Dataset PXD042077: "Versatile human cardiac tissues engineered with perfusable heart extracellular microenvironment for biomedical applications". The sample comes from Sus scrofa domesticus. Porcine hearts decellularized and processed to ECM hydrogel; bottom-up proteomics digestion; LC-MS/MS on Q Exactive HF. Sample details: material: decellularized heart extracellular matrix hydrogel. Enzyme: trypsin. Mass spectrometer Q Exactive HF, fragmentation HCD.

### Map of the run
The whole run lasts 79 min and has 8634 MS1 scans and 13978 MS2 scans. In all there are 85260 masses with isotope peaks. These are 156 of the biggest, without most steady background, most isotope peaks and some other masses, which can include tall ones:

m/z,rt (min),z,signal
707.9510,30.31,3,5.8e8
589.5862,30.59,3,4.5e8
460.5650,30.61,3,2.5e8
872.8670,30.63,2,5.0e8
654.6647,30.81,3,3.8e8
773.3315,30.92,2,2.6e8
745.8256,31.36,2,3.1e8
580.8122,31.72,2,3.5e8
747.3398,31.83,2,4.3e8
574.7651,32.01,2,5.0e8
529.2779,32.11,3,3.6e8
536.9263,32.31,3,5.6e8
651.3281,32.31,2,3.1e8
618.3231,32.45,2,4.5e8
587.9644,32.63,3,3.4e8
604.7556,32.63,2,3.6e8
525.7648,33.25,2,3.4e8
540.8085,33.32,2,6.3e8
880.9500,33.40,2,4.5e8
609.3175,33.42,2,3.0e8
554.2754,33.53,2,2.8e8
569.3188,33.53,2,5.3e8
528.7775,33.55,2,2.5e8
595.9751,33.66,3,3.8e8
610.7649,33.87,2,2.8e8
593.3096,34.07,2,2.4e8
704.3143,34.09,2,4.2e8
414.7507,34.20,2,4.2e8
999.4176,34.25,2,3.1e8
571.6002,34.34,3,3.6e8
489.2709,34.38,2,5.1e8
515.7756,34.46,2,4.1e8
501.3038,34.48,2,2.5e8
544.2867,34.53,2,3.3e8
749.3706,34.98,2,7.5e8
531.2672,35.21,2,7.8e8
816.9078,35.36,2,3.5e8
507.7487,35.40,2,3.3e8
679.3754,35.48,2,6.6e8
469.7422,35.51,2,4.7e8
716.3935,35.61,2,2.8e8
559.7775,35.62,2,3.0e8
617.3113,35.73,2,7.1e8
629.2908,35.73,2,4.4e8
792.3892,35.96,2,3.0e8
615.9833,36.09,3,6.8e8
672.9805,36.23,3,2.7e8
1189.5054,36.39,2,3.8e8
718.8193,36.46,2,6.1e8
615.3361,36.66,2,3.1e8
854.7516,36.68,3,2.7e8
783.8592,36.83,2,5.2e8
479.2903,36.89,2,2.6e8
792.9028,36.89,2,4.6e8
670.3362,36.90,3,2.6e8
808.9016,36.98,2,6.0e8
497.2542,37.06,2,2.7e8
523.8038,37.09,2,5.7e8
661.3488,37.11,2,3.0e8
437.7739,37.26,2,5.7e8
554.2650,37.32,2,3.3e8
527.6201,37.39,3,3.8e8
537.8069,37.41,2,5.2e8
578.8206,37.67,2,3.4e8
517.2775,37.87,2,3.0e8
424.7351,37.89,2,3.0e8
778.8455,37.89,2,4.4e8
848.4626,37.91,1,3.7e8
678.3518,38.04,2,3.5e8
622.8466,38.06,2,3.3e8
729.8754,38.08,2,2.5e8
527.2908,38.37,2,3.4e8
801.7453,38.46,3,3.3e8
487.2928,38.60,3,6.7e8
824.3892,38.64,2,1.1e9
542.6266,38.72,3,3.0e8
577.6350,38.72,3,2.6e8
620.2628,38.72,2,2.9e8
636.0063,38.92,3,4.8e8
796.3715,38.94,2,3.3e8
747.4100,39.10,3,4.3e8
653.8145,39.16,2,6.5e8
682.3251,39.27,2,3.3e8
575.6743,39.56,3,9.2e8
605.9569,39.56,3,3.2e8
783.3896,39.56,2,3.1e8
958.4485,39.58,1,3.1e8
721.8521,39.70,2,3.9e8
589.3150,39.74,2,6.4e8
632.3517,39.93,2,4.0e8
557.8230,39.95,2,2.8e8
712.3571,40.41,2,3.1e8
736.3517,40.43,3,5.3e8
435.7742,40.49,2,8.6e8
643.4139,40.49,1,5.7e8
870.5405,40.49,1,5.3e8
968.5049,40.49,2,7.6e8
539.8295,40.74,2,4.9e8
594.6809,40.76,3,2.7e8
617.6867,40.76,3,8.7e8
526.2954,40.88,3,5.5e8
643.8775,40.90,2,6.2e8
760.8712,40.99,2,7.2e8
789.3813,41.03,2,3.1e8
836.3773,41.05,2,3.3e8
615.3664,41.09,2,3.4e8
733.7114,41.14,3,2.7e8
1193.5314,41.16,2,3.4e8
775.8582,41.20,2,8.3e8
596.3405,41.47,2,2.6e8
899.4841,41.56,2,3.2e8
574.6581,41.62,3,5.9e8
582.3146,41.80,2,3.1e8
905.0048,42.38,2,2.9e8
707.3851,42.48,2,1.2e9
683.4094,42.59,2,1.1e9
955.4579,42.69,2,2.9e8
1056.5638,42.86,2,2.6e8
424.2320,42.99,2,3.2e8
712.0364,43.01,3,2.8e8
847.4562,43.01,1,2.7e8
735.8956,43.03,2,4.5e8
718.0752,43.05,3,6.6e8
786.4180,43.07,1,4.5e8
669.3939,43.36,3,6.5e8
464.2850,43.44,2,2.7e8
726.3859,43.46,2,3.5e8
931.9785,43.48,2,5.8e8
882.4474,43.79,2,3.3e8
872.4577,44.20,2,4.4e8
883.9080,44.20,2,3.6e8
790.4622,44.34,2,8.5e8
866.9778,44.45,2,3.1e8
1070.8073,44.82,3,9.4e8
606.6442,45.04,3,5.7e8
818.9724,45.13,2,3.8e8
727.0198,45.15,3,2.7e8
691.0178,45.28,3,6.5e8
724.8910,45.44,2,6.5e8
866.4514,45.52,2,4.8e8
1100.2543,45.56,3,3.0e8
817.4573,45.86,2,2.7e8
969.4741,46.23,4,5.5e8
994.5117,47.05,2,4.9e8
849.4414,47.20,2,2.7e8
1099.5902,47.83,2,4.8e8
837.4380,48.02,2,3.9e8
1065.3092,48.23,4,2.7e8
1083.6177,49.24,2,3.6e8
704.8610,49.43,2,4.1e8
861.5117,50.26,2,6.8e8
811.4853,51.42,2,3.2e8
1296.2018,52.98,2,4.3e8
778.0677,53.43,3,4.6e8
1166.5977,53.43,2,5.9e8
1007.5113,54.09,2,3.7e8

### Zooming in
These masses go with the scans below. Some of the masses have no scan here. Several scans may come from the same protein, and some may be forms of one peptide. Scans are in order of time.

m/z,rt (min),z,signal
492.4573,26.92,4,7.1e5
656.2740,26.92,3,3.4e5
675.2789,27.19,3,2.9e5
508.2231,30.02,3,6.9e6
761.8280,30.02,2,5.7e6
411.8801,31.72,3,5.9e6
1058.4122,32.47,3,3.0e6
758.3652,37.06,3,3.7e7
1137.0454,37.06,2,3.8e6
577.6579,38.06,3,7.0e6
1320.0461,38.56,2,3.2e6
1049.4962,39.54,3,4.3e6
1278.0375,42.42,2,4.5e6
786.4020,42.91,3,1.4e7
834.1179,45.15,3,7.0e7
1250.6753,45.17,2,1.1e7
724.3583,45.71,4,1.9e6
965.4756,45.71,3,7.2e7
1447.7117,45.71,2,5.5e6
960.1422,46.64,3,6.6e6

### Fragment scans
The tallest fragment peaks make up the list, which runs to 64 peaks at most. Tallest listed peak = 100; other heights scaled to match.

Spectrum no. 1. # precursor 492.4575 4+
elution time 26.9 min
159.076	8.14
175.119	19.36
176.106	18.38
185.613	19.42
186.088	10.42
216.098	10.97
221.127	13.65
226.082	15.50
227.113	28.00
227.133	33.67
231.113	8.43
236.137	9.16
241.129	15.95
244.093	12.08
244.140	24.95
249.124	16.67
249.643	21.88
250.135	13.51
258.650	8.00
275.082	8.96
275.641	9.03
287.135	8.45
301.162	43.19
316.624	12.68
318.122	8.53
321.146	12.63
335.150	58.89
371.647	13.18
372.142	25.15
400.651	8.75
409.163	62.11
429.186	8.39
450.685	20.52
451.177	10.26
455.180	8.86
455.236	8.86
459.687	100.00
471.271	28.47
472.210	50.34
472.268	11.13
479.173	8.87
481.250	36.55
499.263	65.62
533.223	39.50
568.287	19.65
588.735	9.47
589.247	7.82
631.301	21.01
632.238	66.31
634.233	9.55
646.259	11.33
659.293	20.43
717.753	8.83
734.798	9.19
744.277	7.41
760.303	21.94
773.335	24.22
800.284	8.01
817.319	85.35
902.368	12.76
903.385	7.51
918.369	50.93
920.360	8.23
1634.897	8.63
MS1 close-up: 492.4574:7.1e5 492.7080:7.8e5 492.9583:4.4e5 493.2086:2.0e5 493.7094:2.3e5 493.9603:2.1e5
Leading candidate: SRGPTC[Carbamidomethyl]NEFTGQC[Carbamidomethyl]HC[Carbamidomethyl]R
Certainty: 99%
From: Laminin subunit beta 2 (A0A8D1VWC1)
Labelled peaks:
- internal TG, 159.076
- y1, 175.119
- internal GQ, 186.088
- internal NE-28, 216.098
- internal FT-28, 221.127
- internal NE-18, 226.082
- b2-17, 227.113
- internal FT-18, 231.113
- b5-18(2+), 241.129
- internal NE, 244.093
- b2, 244.140
- internal FT, 249.124
- b5(2+), 250.135
- internal C[Carbamidomethyl]N, 275.082
- internal TGQ, 287.135
- b3, 301.162
- y4(2+), 316.624
- y2-17, 318.122
- b6-18(2+), 321.146
- y2, 335.150
- y5-17(2+), 372.142
- y6-17(2+), 400.651
- y6(2+), 409.163
- y7-18(2+), 450.685
- y7-17(2+), 451.177
- y3-17, 455.180
- y7(2+), 459.687
- a5, 471.271
- y3, 472.210
- b5-18, 481.250
- b5, 499.263
- y8(2+), 533.223
- y9-18(2+), 588.735
- a6, 631.301
- y4, 632.238
- y10-17(2+), 646.259
- b6, 659.293
- y5, 760.303
- b7, 773.335
- y6-17, 800.284
- y6, 817.319
- y7, 918.369

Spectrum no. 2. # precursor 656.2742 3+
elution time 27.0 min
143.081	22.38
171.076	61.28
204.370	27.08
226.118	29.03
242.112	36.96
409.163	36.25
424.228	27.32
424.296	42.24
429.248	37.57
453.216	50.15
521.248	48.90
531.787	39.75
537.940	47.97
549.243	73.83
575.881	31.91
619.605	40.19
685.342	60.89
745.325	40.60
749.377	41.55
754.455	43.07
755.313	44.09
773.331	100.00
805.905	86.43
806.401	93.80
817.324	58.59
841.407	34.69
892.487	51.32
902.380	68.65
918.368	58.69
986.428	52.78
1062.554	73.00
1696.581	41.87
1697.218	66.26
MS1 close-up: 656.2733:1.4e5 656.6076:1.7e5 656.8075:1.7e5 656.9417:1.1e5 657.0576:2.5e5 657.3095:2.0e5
Same neutral mass as scan 1, at another charge and at about the same time. Recurring here: that scan's b7, y6, y6(2+) and y7.
Leading candidate: SRGPTC[Carbamidomethyl]NEFTGQC[Carbamidomethyl]HC[Carbamidomethyl]R
Certainty: 90%
From: Laminin subunit beta 2 (A0A8D1VWC1)
Labelled peaks:
- y6(2+), 409.163
- b7, 773.331
- y6, 817.324
- b8, 902.380
- y7, 918.368

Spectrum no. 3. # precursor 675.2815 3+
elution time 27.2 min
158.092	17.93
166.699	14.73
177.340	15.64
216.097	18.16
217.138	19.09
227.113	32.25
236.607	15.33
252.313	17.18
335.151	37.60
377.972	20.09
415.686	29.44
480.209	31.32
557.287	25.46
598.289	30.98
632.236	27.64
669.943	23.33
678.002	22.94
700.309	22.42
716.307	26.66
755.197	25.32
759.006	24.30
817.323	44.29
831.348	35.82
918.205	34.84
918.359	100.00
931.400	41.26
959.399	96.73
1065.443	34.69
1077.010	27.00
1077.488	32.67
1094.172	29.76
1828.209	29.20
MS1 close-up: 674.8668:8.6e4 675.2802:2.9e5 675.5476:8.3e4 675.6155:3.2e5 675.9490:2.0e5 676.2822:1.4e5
Against scan 1, the neutral mass is about 57.02 Da heavier. Recurring here: scan 1's y2, y4, y6 and y7. Moved by the same mass: that scan's b6 to 716.307.
Leading candidate: [Carbamidomethyl]-SRGPTC[Carbamidomethyl]NEFTGQC[Carbamidomethyl]HC[Carbamidomethyl]R
Certainty: 70%
From: Laminin subunit beta 2 (A0A8D1VWC1), if the peptide is right
Labelled peaks:
- y1-17, 158.092
- y3(2+), 236.607
- y2, 335.151
- b7(2+), 415.686
- b8(2+), 480.209
- y4, 632.236
- b6, 716.307
- y6, 817.323
- y7, 918.359
- y15-18(2+), 931.400
- b8, 959.399
- y8, 1065.443

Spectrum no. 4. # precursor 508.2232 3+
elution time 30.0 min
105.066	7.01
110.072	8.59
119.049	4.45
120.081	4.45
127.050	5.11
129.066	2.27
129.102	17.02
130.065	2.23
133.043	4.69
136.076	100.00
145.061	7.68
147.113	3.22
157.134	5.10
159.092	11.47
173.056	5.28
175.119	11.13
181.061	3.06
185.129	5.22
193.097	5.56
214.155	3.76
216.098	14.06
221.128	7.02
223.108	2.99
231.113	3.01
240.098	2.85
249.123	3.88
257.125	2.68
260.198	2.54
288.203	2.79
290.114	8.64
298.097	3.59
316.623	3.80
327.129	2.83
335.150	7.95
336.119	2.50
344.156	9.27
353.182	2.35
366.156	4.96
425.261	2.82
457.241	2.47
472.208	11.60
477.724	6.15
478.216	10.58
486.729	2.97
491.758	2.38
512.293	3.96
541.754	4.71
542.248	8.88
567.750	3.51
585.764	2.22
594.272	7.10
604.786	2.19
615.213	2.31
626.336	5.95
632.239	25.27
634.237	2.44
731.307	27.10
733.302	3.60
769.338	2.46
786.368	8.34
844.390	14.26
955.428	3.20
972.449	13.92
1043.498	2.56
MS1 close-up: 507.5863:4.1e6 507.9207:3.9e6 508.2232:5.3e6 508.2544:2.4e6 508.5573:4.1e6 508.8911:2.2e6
Leading candidate: DGYSQQIVC[Carbamidomethyl]HC[Carbamidomethyl]R
Certainty: 99%
From: Laminin subunit beta 2 (A0A8D1VWC1)
Labelled peaks:
- H immonium, 110.072
- C(cam) immonium, 133.043
- Y immonium, 136.076
- a2, 145.061
- b2, 173.056
- y1, 175.119
- internal SQ, 216.098
- internal QQ, 257.125
- internal C[Carbamidomethyl]H, 298.097
- y4(2+), 316.623
- y2, 335.150
- b3, 336.119
- internal SQQ, 344.156
- y5(2+), 366.156
- internal SQQI, 457.241
- y3, 472.208
- y7-17(2+), 478.216
- y7(2+), 486.729
- y8-17(2+), 542.248
- y9(2+), 594.272
- y4-17, 615.213
- y4, 632.239
- y5, 731.307
- y6, 844.390
- y7-17, 955.428
- y7, 972.449
Looks chimeric with: KTFTAWC[Carbamidomethyl]NSHLR (3+), giving y2 288.203, y3 425.261, y4 512.293, y5 626.336, y6 786.368

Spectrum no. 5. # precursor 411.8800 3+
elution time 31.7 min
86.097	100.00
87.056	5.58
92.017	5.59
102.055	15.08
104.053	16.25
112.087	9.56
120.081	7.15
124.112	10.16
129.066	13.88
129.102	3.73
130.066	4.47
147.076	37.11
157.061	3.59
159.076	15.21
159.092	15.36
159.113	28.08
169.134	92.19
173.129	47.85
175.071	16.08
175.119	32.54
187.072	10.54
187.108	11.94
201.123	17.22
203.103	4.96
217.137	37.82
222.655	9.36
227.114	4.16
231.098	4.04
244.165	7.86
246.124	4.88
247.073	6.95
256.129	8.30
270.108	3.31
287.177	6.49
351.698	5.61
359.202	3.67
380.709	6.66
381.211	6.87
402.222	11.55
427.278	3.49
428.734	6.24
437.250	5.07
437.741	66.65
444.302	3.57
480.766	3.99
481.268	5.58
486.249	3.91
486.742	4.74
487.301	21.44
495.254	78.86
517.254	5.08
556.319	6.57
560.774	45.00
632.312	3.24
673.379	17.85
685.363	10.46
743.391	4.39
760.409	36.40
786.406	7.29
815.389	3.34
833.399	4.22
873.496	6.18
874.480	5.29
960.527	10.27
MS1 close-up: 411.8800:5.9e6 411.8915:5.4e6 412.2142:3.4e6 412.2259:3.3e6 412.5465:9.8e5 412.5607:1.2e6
Leading candidate: LMDATEELRR
Certainty: 99%
From: Laminin subunit beta 2 (A0A8D1VWC1)
Labelled peaks:
- L/I immonium, 86.097
- E immonium, 102.055
- M immonium, 104.053
- R-17 immonium, 112.087
- internal DA-28, 159.076
- y1, 175.119
- internal DA, 187.072
- internal TE-28, 203.103
- a2, 217.137
- y3(2+), 222.655
- internal TE, 231.098
- internal MD, 247.073
- y4(2+), 287.177
- y5(2+), 351.698
- y6(2+), 402.222
- y3-17, 427.278
- y7-18(2+), 428.734
- y7(2+), 437.741
- y3, 444.302
- y8-18(2+), 486.249
- y8-17(2+), 486.742
- y8(2+), 495.254
- y4-17, 556.319
- y9(2+), 560.774
- y5-17, 685.363
- y6-17, 786.406
- y7, 874.480
Looks chimeric with: SSVSLSWSRPK (3+), giving b2 175.071, y2 244.165, y4 487.301, y5 673.379, y6 760.409, y7 873.496, y8 960.527

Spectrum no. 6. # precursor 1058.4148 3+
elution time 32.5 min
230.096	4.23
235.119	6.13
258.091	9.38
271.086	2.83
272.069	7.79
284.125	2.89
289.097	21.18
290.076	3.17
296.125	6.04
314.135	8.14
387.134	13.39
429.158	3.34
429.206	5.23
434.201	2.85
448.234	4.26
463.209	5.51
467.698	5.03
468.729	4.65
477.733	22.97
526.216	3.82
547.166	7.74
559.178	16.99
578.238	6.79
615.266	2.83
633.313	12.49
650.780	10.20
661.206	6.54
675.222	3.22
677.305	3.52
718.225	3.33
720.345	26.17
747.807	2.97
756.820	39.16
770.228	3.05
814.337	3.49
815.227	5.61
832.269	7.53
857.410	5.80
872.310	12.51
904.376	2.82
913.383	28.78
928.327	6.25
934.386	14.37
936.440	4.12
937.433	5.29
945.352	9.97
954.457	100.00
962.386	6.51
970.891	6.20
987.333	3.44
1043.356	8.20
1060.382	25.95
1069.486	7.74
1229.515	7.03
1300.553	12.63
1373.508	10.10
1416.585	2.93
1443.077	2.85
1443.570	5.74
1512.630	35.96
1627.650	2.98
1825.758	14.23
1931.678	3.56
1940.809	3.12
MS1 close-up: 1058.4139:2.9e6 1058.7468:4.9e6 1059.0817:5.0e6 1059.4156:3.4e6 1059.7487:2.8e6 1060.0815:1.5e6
Leading candidate: C[Carbamidomethyl]QPC[Carbamidomethyl]EC[Carbamidomethyl]NGNIDPTDPDAC[Carbamidomethyl]DPHSGQC[Carbamidomethyl]LR
Certainty: 99%
From: Laminin subunit beta 2 (A0A8D1VWC1)
Labelled peaks:
- internal PC[Carbamidomethyl]-28, 230.096
- internal PH, 235.119
- internal PC[Carbamidomethyl], 258.091
- b2-18, 271.086
- b2-17, 272.069
- internal PDA, 284.125
- b2, 289.097
- internal DPT-18, 296.125
- internal DPT, 314.135
- internal PC[Carbamidomethyl]E, 387.134
- y7(2+), 429.206
- y3, 448.234
- y8-18(2+), 468.729
- y8(2+), 477.733
- internal PTDPD, 526.216
- internal PC[Carbamidomethyl]EC[Carbamidomethyl], 547.166
- internal PDAC[Carbamidomethyl]D, 559.178
- y10(2+), 615.266
- y5, 633.313
- y11(2+), 650.780
- internal PC[Carbamidomethyl]EC[Carbamidomethyl]N, 661.206
- b5, 675.222
- internal PC[Carbamidomethyl]EC[Carbamidomethyl]NG, 718.225
- y6, 720.345
- y13(2+), 756.820
- y14(2+), 814.337
- y7, 857.410
- y16-18(2+), 904.376
- y16(2+), 913.383
- y8-18, 936.440
- y8-17, 937.433
- y8, 954.457
- y17-17(2+), 962.386
- y17(2+), 970.891
- y9, 1069.486
- y10, 1229.515
- y11, 1300.553
- y25(2+), 1443.077
- y25(2+)+i, 1443.570
- y13, 1512.630
- y14, 1627.650
- y16, 1825.758

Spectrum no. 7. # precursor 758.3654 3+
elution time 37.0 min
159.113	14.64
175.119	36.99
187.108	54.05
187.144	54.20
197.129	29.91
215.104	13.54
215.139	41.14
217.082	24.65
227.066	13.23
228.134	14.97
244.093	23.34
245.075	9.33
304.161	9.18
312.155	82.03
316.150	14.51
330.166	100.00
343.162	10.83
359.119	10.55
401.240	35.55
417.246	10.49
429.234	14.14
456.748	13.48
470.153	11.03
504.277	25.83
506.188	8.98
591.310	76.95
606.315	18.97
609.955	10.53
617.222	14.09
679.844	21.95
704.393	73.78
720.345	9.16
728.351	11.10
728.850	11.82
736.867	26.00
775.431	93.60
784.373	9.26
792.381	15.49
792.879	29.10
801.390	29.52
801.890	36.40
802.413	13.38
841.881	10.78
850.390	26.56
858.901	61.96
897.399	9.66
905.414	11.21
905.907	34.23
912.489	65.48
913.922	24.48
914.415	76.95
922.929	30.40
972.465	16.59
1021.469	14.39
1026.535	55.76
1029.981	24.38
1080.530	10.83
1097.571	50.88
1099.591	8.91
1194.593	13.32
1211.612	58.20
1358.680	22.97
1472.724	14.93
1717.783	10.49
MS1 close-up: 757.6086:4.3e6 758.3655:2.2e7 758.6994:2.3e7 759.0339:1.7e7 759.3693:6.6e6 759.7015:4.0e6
Leading candidate: LTDVQDENFNANHALSSLER
Certainty: 99%
From: Laminin subunit beta 2 (A0A8D1VWC1)
Labelled peaks:
- y1, 175.119
- internal DV-28, 187.108
- a2, 187.144
- b2-18, 197.129
- internal DV, 215.104
- b2, 215.139
- internal TD, 217.082
- internal DE-18, 227.066
- internal VQ, 228.134
- internal QD, 244.093
- internal DE, 245.075
- y2, 304.161
- b3-18, 312.155
- internal TDV, 316.150
- b3, 330.166
- internal DVQ, 343.162
- internal DEN, 359.119
- a4, 401.240
- y3, 417.246
- b4, 429.234
- y8(2+), 456.748
- y4, 504.277
- internal DENF, 506.188
- y5, 591.310
- y11(2+), 606.315
- y12(2+), 679.844
- y6, 704.393
- y13-17(2+), 728.351
- y13-17(2+)+i, 728.850
- y13(2+), 736.867
- y7, 775.431
- y14-18(2+), 792.381
- y14-17(2+), 792.879
- y14(2+), 801.390
- y14(2+)+i, 801.890
- y15-17(2+), 850.390
- y15(2+), 858.901
- b8-18, 897.399
- y8, 912.489
- y16-18(2+), 913.922
- y16-17(2+), 914.415
- y16(2+), 922.929
- y17(2+), 972.465
- y18-17(2+), 1021.469
- y9, 1026.535
- y18(2+), 1029.981
- y10, 1097.571
- y11-17, 1194.593
- y11, 1211.612
- y12, 1358.680
- y13, 1472.724

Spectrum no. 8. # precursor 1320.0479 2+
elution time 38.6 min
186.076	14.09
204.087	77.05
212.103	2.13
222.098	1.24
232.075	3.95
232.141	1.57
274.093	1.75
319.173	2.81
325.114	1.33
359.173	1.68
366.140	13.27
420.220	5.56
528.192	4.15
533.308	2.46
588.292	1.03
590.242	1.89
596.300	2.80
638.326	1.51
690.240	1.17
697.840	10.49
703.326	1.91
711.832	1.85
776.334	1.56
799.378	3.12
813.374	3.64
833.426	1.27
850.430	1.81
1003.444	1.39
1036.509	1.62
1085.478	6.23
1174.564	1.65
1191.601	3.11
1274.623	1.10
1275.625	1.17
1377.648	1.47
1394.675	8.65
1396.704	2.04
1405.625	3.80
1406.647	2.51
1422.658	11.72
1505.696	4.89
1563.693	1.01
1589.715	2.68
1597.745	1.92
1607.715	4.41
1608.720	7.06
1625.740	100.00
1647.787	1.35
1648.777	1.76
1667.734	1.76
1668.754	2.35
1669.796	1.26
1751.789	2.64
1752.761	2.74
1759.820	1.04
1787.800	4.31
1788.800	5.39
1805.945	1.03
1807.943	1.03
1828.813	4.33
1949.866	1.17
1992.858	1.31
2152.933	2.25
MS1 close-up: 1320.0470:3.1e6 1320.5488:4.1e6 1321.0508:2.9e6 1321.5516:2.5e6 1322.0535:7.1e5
Leading candidate: C[Carbamidomethyl]APNFWN[Glycan:HexNAc2Hex5]LTSGR
Certainty: 90%
From: Laminin subunit beta 2 (A0A8D1VWC1)
Labelled peaks:
- ox HexNAc-H2O, 186.076
- ox HexNAc, 204.087
- internal PN, 212.103
- b2, 232.075
- y2, 232.141
- y3, 319.173
- internal PNF, 359.173
- ox HexHexNAc, 366.140
- y4, 420.220
- ox Hex2HexNAc, 528.192
- y5, 533.308
- b5, 590.242
- y10(2+), 596.300
- Y0(2+), 711.832
- b6, 776.334
- Y1(2+), 813.374
- y7, 833.426
- b8, 1003.444
- y10-17, 1174.564
- y10, 1191.601
- Y0, 1422.658
- Y1, 1625.740
- Y2, 1828.813
- Y4, 2152.933

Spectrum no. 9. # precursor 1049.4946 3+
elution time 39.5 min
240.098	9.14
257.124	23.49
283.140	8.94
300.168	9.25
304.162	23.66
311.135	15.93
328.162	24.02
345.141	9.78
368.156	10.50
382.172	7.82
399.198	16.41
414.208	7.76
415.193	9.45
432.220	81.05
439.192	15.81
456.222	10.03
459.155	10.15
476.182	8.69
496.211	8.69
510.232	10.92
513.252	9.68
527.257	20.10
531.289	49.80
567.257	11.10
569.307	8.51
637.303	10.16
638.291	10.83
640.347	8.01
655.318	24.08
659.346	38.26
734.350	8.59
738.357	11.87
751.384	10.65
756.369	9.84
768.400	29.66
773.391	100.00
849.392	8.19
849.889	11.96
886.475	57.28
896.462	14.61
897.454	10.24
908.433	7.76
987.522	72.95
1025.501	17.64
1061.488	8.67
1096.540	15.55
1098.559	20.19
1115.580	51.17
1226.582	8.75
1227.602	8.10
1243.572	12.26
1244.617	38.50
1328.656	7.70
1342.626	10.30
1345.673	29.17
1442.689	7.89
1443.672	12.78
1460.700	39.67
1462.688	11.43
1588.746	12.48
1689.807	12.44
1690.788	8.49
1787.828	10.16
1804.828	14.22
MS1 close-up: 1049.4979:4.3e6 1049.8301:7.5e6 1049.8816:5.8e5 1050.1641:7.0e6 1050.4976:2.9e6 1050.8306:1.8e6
Leading candidate: AQGAAQGAIQEAM[Oxidation]VDTQDTEQTLNQVQER
Certainty: 99%
From: Laminin subunit beta 2 (A0A8D1VWC1)
Labelled peaks:
- b3-17, 240.098
- b3, 257.124
- a4, 300.168
- y2, 304.162
- b4-17, 311.135
- b4, 328.162
- internal DTQ, 345.141
- b5-17, 382.172
- b5, 399.198
- y3-18, 414.208
- y3-17, 415.193
- y3, 432.220
- internal QEAM[Oxidation], 476.182
- b6-17, 510.232
- b6, 527.257
- y4, 531.289
- b7-17, 567.257
- b8-18, 637.303
- b8-17, 638.291
- b8, 655.318
- y5, 659.346
- y6-17, 756.369
- b9, 768.400
- y6, 773.391
- y7, 886.475
- b10, 896.462
- y8, 987.522
- b11, 1025.501
- y18(2+), 1061.488
- b12, 1096.540
- y9-17, 1098.559
- y9, 1115.580
- y10-17, 1227.602
- b13, 1243.572
- y10, 1244.617
- y11-17, 1328.656
- y11, 1345.673
- y12-18, 1442.689
- y12-17, 1443.672
- y12, 1460.700
- y13, 1588.746
- y14, 1689.807
- y15, 1804.828

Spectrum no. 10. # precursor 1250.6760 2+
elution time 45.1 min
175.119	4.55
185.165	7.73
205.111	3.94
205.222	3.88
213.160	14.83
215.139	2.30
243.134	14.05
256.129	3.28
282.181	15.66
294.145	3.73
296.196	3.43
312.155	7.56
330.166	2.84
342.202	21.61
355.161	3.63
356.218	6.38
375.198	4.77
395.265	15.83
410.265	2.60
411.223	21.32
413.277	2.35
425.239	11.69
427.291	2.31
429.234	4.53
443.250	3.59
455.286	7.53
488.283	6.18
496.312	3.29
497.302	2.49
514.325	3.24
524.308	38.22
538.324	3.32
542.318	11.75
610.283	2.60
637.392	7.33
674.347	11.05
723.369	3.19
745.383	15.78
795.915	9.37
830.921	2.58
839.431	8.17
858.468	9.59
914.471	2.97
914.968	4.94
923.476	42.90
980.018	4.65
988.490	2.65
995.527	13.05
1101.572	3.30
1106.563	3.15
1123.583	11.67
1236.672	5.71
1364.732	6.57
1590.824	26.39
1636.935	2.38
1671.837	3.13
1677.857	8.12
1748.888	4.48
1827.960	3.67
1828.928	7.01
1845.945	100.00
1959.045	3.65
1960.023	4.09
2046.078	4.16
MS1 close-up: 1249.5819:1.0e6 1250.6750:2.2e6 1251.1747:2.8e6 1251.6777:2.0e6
Leading candidate: VLELSIPASPEQIQHLAGEIAER
Certainty: 99%
From: Laminin subunit beta 2 (A0A8D1VWC1)
Labelled peaks:
- y1, 175.119
- a2, 185.165
- b2, 213.160
- internal LE-28, 215.139
- internal LE, 243.134
- internal PAS, 256.129
- internal IPA, 282.181
- internal ELS-18, 312.155
- internal ELS, 330.166
- b3, 342.202
- internal PEQ, 355.161
- internal LEL, 356.218
- y3, 375.198
- a4, 427.291
- internal LELS, 443.250
- b4, 455.286
- y4, 488.283
- a5, 514.325
- b5-18, 524.308
- b5, 542.318
- internal PASPEQ, 610.283
- b6-18, 637.392
- y6, 674.347
- y7, 745.383
- y14(2+), 795.915
- y15-17(2+), 830.921
- y15(2+), 839.431
- y8, 858.468
- y17-18(2+), 914.471
- y17-17(2+), 914.968
- y17(2+), 923.476
- y18(2+), 980.018
- y9, 995.527
- y10-17, 1106.563
- y10, 1123.583
- y11, 1236.672
- y12, 1364.732
- y14, 1590.824
- y15, 1677.857
- y16, 1748.888
- y17-17, 1828.928
- y17, 1845.945
- y18, 1959.045
- y19, 2046.078

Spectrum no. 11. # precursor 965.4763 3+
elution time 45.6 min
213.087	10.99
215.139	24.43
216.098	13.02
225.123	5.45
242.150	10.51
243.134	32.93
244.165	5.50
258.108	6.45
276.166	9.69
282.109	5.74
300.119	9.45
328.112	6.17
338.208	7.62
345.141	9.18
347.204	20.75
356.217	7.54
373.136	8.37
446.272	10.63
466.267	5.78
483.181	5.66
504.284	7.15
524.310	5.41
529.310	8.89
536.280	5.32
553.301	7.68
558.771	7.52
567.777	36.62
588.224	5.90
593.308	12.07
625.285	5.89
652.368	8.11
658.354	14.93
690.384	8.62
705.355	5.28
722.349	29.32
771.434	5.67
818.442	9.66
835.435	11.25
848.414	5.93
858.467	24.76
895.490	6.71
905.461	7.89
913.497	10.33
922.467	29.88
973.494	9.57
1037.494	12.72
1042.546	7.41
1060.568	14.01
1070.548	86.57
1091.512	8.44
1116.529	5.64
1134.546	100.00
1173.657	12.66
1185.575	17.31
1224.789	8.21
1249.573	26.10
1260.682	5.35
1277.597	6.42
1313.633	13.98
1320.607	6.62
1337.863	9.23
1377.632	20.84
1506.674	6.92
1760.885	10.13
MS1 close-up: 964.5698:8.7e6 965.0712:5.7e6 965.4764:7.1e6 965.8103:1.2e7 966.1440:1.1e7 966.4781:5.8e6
Leading candidate: ELIQSVKDFLSQEGADPDSIEM[Oxidation]VATR
Certainty: 99%
From: Laminin subunit beta 2 (A0A8D1VWC1)
Labelled peaks:
- internal DP, 213.087
- a2, 215.139
- internal QS, 216.098
- b2-18, 225.123
- internal IQ, 242.150
- b2, 243.134
- internal QE, 258.108
- y2, 276.166
- internal PDS-18, 282.109
- internal PDS, 300.119
- internal DPD, 328.112
- b3-18, 338.208
- internal SQE, 345.141
- y3, 347.204
- b3, 356.217
- internal EGAD, 373.136
- y4, 446.272
- b4-18, 466.267
- internal KDFL, 504.284
- y5-64, 529.310
- b5-18, 553.301
- y10-18(2+), 558.771
- y10(2+), 567.777
- y5, 593.308
- y11(2+), 625.285
- b6-18, 652.368
- y6-64, 658.354
- y6, 722.349
- y7-64, 771.434
- y7, 835.435
- y8-64, 858.467
- b8-18, 895.490
- b8, 913.497
- y8, 922.467
- y9-64, 973.494
- y9, 1037.494
- b9, 1060.568
- y10-64, 1070.548
- y10-18, 1116.529
- y10, 1134.546
- b10, 1173.657
- y11-64, 1185.575
- y11, 1249.573
- b11, 1260.682
- y13-64, 1313.633
- y12, 1320.607
- y13, 1377.632
- y14, 1506.674
- b16, 1760.885

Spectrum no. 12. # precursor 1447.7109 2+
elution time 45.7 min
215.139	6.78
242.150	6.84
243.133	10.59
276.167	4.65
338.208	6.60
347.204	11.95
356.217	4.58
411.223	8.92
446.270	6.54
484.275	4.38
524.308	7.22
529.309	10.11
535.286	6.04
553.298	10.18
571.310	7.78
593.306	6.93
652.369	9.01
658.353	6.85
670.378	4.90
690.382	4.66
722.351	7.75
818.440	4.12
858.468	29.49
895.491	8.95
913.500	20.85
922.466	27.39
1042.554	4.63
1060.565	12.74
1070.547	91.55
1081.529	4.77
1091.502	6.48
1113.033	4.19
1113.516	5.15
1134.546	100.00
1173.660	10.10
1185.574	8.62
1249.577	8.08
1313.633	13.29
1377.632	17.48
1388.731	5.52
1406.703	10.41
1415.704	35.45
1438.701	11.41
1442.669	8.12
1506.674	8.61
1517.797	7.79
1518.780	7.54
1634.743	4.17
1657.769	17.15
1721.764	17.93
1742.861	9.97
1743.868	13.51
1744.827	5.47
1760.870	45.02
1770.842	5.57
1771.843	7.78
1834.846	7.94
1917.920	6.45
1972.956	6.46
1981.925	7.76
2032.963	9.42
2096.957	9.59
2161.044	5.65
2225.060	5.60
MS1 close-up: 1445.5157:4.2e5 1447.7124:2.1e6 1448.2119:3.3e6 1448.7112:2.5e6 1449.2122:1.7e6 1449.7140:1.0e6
The same neutral mass as scan 11, at another charge and at about the same time. The peaks in common include that scan's y4, y5, y6, y8, y10, y11, y13 and y14.
Leading candidate: ELIQSVKDFLSQEGADPDSIEM[Oxidation]VATR
Certainty: 99%
From: Laminin subunit beta 2 (A0A8D1VWC1)
Labelled peaks:
- a2, 215.139
- internal IQ, 242.150
- b2, 243.133
- y2, 276.167
- b3-18, 338.208
- y3, 347.204
- b3, 356.217
- y4, 446.270
- b4, 484.275
- y5-64, 529.309
- b5-18, 553.298
- b5, 571.310
- y5, 593.306
- b6-18, 652.369
- y6-64, 658.353
- b6, 670.378
- y6, 722.351
- y8-64, 858.468
- b8-18, 895.491
- b8, 913.500
- y8, 922.466
- b9-18, 1042.554
- b9, 1060.565
- y10-64, 1070.547
- y20(2+), 1113.033
- y10, 1134.546
- b10, 1173.660
- y11-64, 1185.574
- y11, 1249.577
- y13-64, 1313.633
- y13, 1377.632
- b12, 1388.731
- p-64(2+), 1415.704
- p-18(2+), 1438.701
- y14-64, 1442.669
- y14, 1506.674
- b13, 1517.797
- y15, 1634.743
- y16-64, 1657.769
- y16, 1721.764
- b16-18, 1742.861
- b16-17, 1743.868
- b16, 1760.870
- y17-64, 1770.842
- y17-64+i, 1771.843
- y17, 1834.846
- y18-64, 1917.920
- b18, 1972.956
- y18, 1981.925
- y19, 2096.957
- y20-64, 2161.044
- y20, 2225.060

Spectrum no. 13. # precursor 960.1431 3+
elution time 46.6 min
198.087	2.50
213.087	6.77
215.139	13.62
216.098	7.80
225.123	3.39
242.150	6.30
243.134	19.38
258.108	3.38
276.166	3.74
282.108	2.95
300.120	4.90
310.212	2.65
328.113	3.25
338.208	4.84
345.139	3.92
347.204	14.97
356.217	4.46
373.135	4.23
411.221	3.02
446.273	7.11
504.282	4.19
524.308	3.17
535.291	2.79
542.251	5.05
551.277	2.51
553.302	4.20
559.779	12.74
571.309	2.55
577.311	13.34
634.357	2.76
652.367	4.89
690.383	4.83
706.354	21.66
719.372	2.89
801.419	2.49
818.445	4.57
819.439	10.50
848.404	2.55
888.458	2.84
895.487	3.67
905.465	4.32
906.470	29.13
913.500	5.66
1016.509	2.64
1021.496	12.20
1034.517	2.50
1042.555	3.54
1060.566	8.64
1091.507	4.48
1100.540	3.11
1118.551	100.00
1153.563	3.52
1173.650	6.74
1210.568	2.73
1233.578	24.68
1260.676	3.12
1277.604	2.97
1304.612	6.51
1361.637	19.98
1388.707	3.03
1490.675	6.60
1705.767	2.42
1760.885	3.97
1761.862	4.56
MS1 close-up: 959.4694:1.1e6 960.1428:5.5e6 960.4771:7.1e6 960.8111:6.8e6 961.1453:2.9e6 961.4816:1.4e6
Compared with scan 11, the neutral mass is about 16.00 Da lighter. The peaks in common include that scan's b3, b8, b9, b10, b11, y2, y3 and y4. Moved by the same mass: that scan's y5 to 577.311, y6 to 706.354, y7 to 819.439, y8 to 906.470, y9 to 1021.496.
Leading candidate: ELIQSVKDFLSQEGADPDSIEMVATR
Certainty: 99%
From: Laminin subunit beta 2 (A0A8D1VWC1)
Labelled peaks:
- internal QS-18, 198.087
- internal DP, 213.087
- a2, 215.139
- internal QS, 216.098
- b2-18, 225.123
- internal IQ, 242.150
- b2, 243.134
- internal QE, 258.108
- y2, 276.166
- internal PDS-18, 282.108
- internal PDS, 300.120
- internal DPD, 328.113
- b3-18, 338.208
- internal SQE, 345.139
- y3, 347.204
- b3, 356.217
- internal EGAD, 373.135
- y4, 446.273
- internal KDFL, 504.282
- b5-18, 553.302
- y10(2+), 559.779
- b5, 571.309
- y5, 577.311
- b6-18, 652.367
- y6, 706.354
- y7, 819.439
- y8-18, 888.458
- b8-18, 895.487
- y8, 906.470
- b8, 913.500
- y9, 1021.496
- b9-18, 1042.555
- b9, 1060.566
- y10-18, 1100.540
- y10, 1118.551
- b10, 1173.650
- y11, 1233.578
- b11, 1260.676
- y12, 1304.612
- y13, 1361.637
- y14, 1490.675
- y16, 1705.767

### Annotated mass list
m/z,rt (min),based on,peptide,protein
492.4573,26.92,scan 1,SRGPTC[Carbamidomethyl]NEFTGQC[Carbamidomethyl]HC[Carbamidomethyl]R,Laminin subunit beta 2 (A0A8D1VWC1)
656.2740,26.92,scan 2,SRGPTC[Carbamidomethyl]NEFTGQC[Carbamidomethyl]HC[Carbamidomethyl]R,Laminin subunit beta 2 (A0A8D1VWC1)
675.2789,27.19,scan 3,[Carbamidomethyl]-SRGPTC[Carbamidomethyl]NEFTGQC[Carbamidomethyl]HC[Carbamidomethyl]R (uncertain),"Laminin subunit beta 2 (A0A8D1VWC1), if the peptide is right"
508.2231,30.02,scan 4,DGYSQQIVC[Carbamidomethyl]HC[Carbamidomethyl]R,Laminin subunit beta 2 (A0A8D1VWC1)
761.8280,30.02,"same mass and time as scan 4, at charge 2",DGYSQQIVC[Carbamidomethyl]HC[Carbamidomethyl]R,Laminin subunit beta 2 (A0A8D1VWC1)
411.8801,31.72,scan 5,LMDATEELRR,Laminin subunit beta 2 (A0A8D1VWC1)
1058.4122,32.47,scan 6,C[Carbamidomethyl]QPC[Carbamidomethyl]EC[Carbamidomethyl]NGNIDPTDPDAC[Carbamidomethyl]DPHSGQC[Carbamidomethyl]LR,Laminin subunit beta 2 (A0A8D1VWC1)
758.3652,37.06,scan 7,LTDVQDENFNANHALSSLER,Laminin subunit beta 2 (A0A8D1VWC1)
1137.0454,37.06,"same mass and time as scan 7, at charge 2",LTDVQDENFNANHALSSLER,Laminin subunit beta 2 (A0A8D1VWC1)
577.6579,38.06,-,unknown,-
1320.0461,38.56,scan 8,C[Carbamidomethyl]APNFWN[Glycan:HexNAc2Hex5]LTSGR,Laminin subunit beta 2 (A0A8D1VWC1)
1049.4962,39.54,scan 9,AQGAAQGAIQEAM[Oxidation]VDTQDTEQTLNQVQER,Laminin subunit beta 2 (A0A8D1VWC1)
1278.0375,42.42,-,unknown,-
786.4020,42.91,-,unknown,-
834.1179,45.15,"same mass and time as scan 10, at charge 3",VLELSIPASPEQIQHLAGEIAER,Laminin subunit beta 2 (A0A8D1VWC1)
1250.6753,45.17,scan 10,VLELSIPASPEQIQHLAGEIAER,Laminin subunit beta 2 (A0A8D1VWC1)
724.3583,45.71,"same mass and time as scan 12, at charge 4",ELIQSVKDFLSQEGADPDSIEM[Oxidation]VATR,Laminin subunit beta 2 (A0A8D1VWC1)
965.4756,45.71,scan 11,ELIQSVKDFLSQEGADPDSIEM[Oxidation]VATR,Laminin subunit beta 2 (A0A8D1VWC1)
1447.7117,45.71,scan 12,ELIQSVKDFLSQEGADPDSIEM[Oxidation]VATR,Laminin subunit beta 2 (A0A8D1VWC1)
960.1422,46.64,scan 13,ELIQSVKDFLSQEGADPDSIEMVATR,Laminin subunit beta 2 (A0A8D1VWC1)

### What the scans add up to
- Scans 1, 2, 4, 5, 6, 7, 8, 9, 10, 11, 12 and 13: 9 peptides of Laminin subunit beta 2 (A0A8D1VWC1). These scans cover residues 1029-1040, 1066-1092, 1162-1173, 1185-1200, 1341-1350, 1366-1385, 1597-1645 and 1700-1728 of its 1881 residues. Scan 3 may belong here too.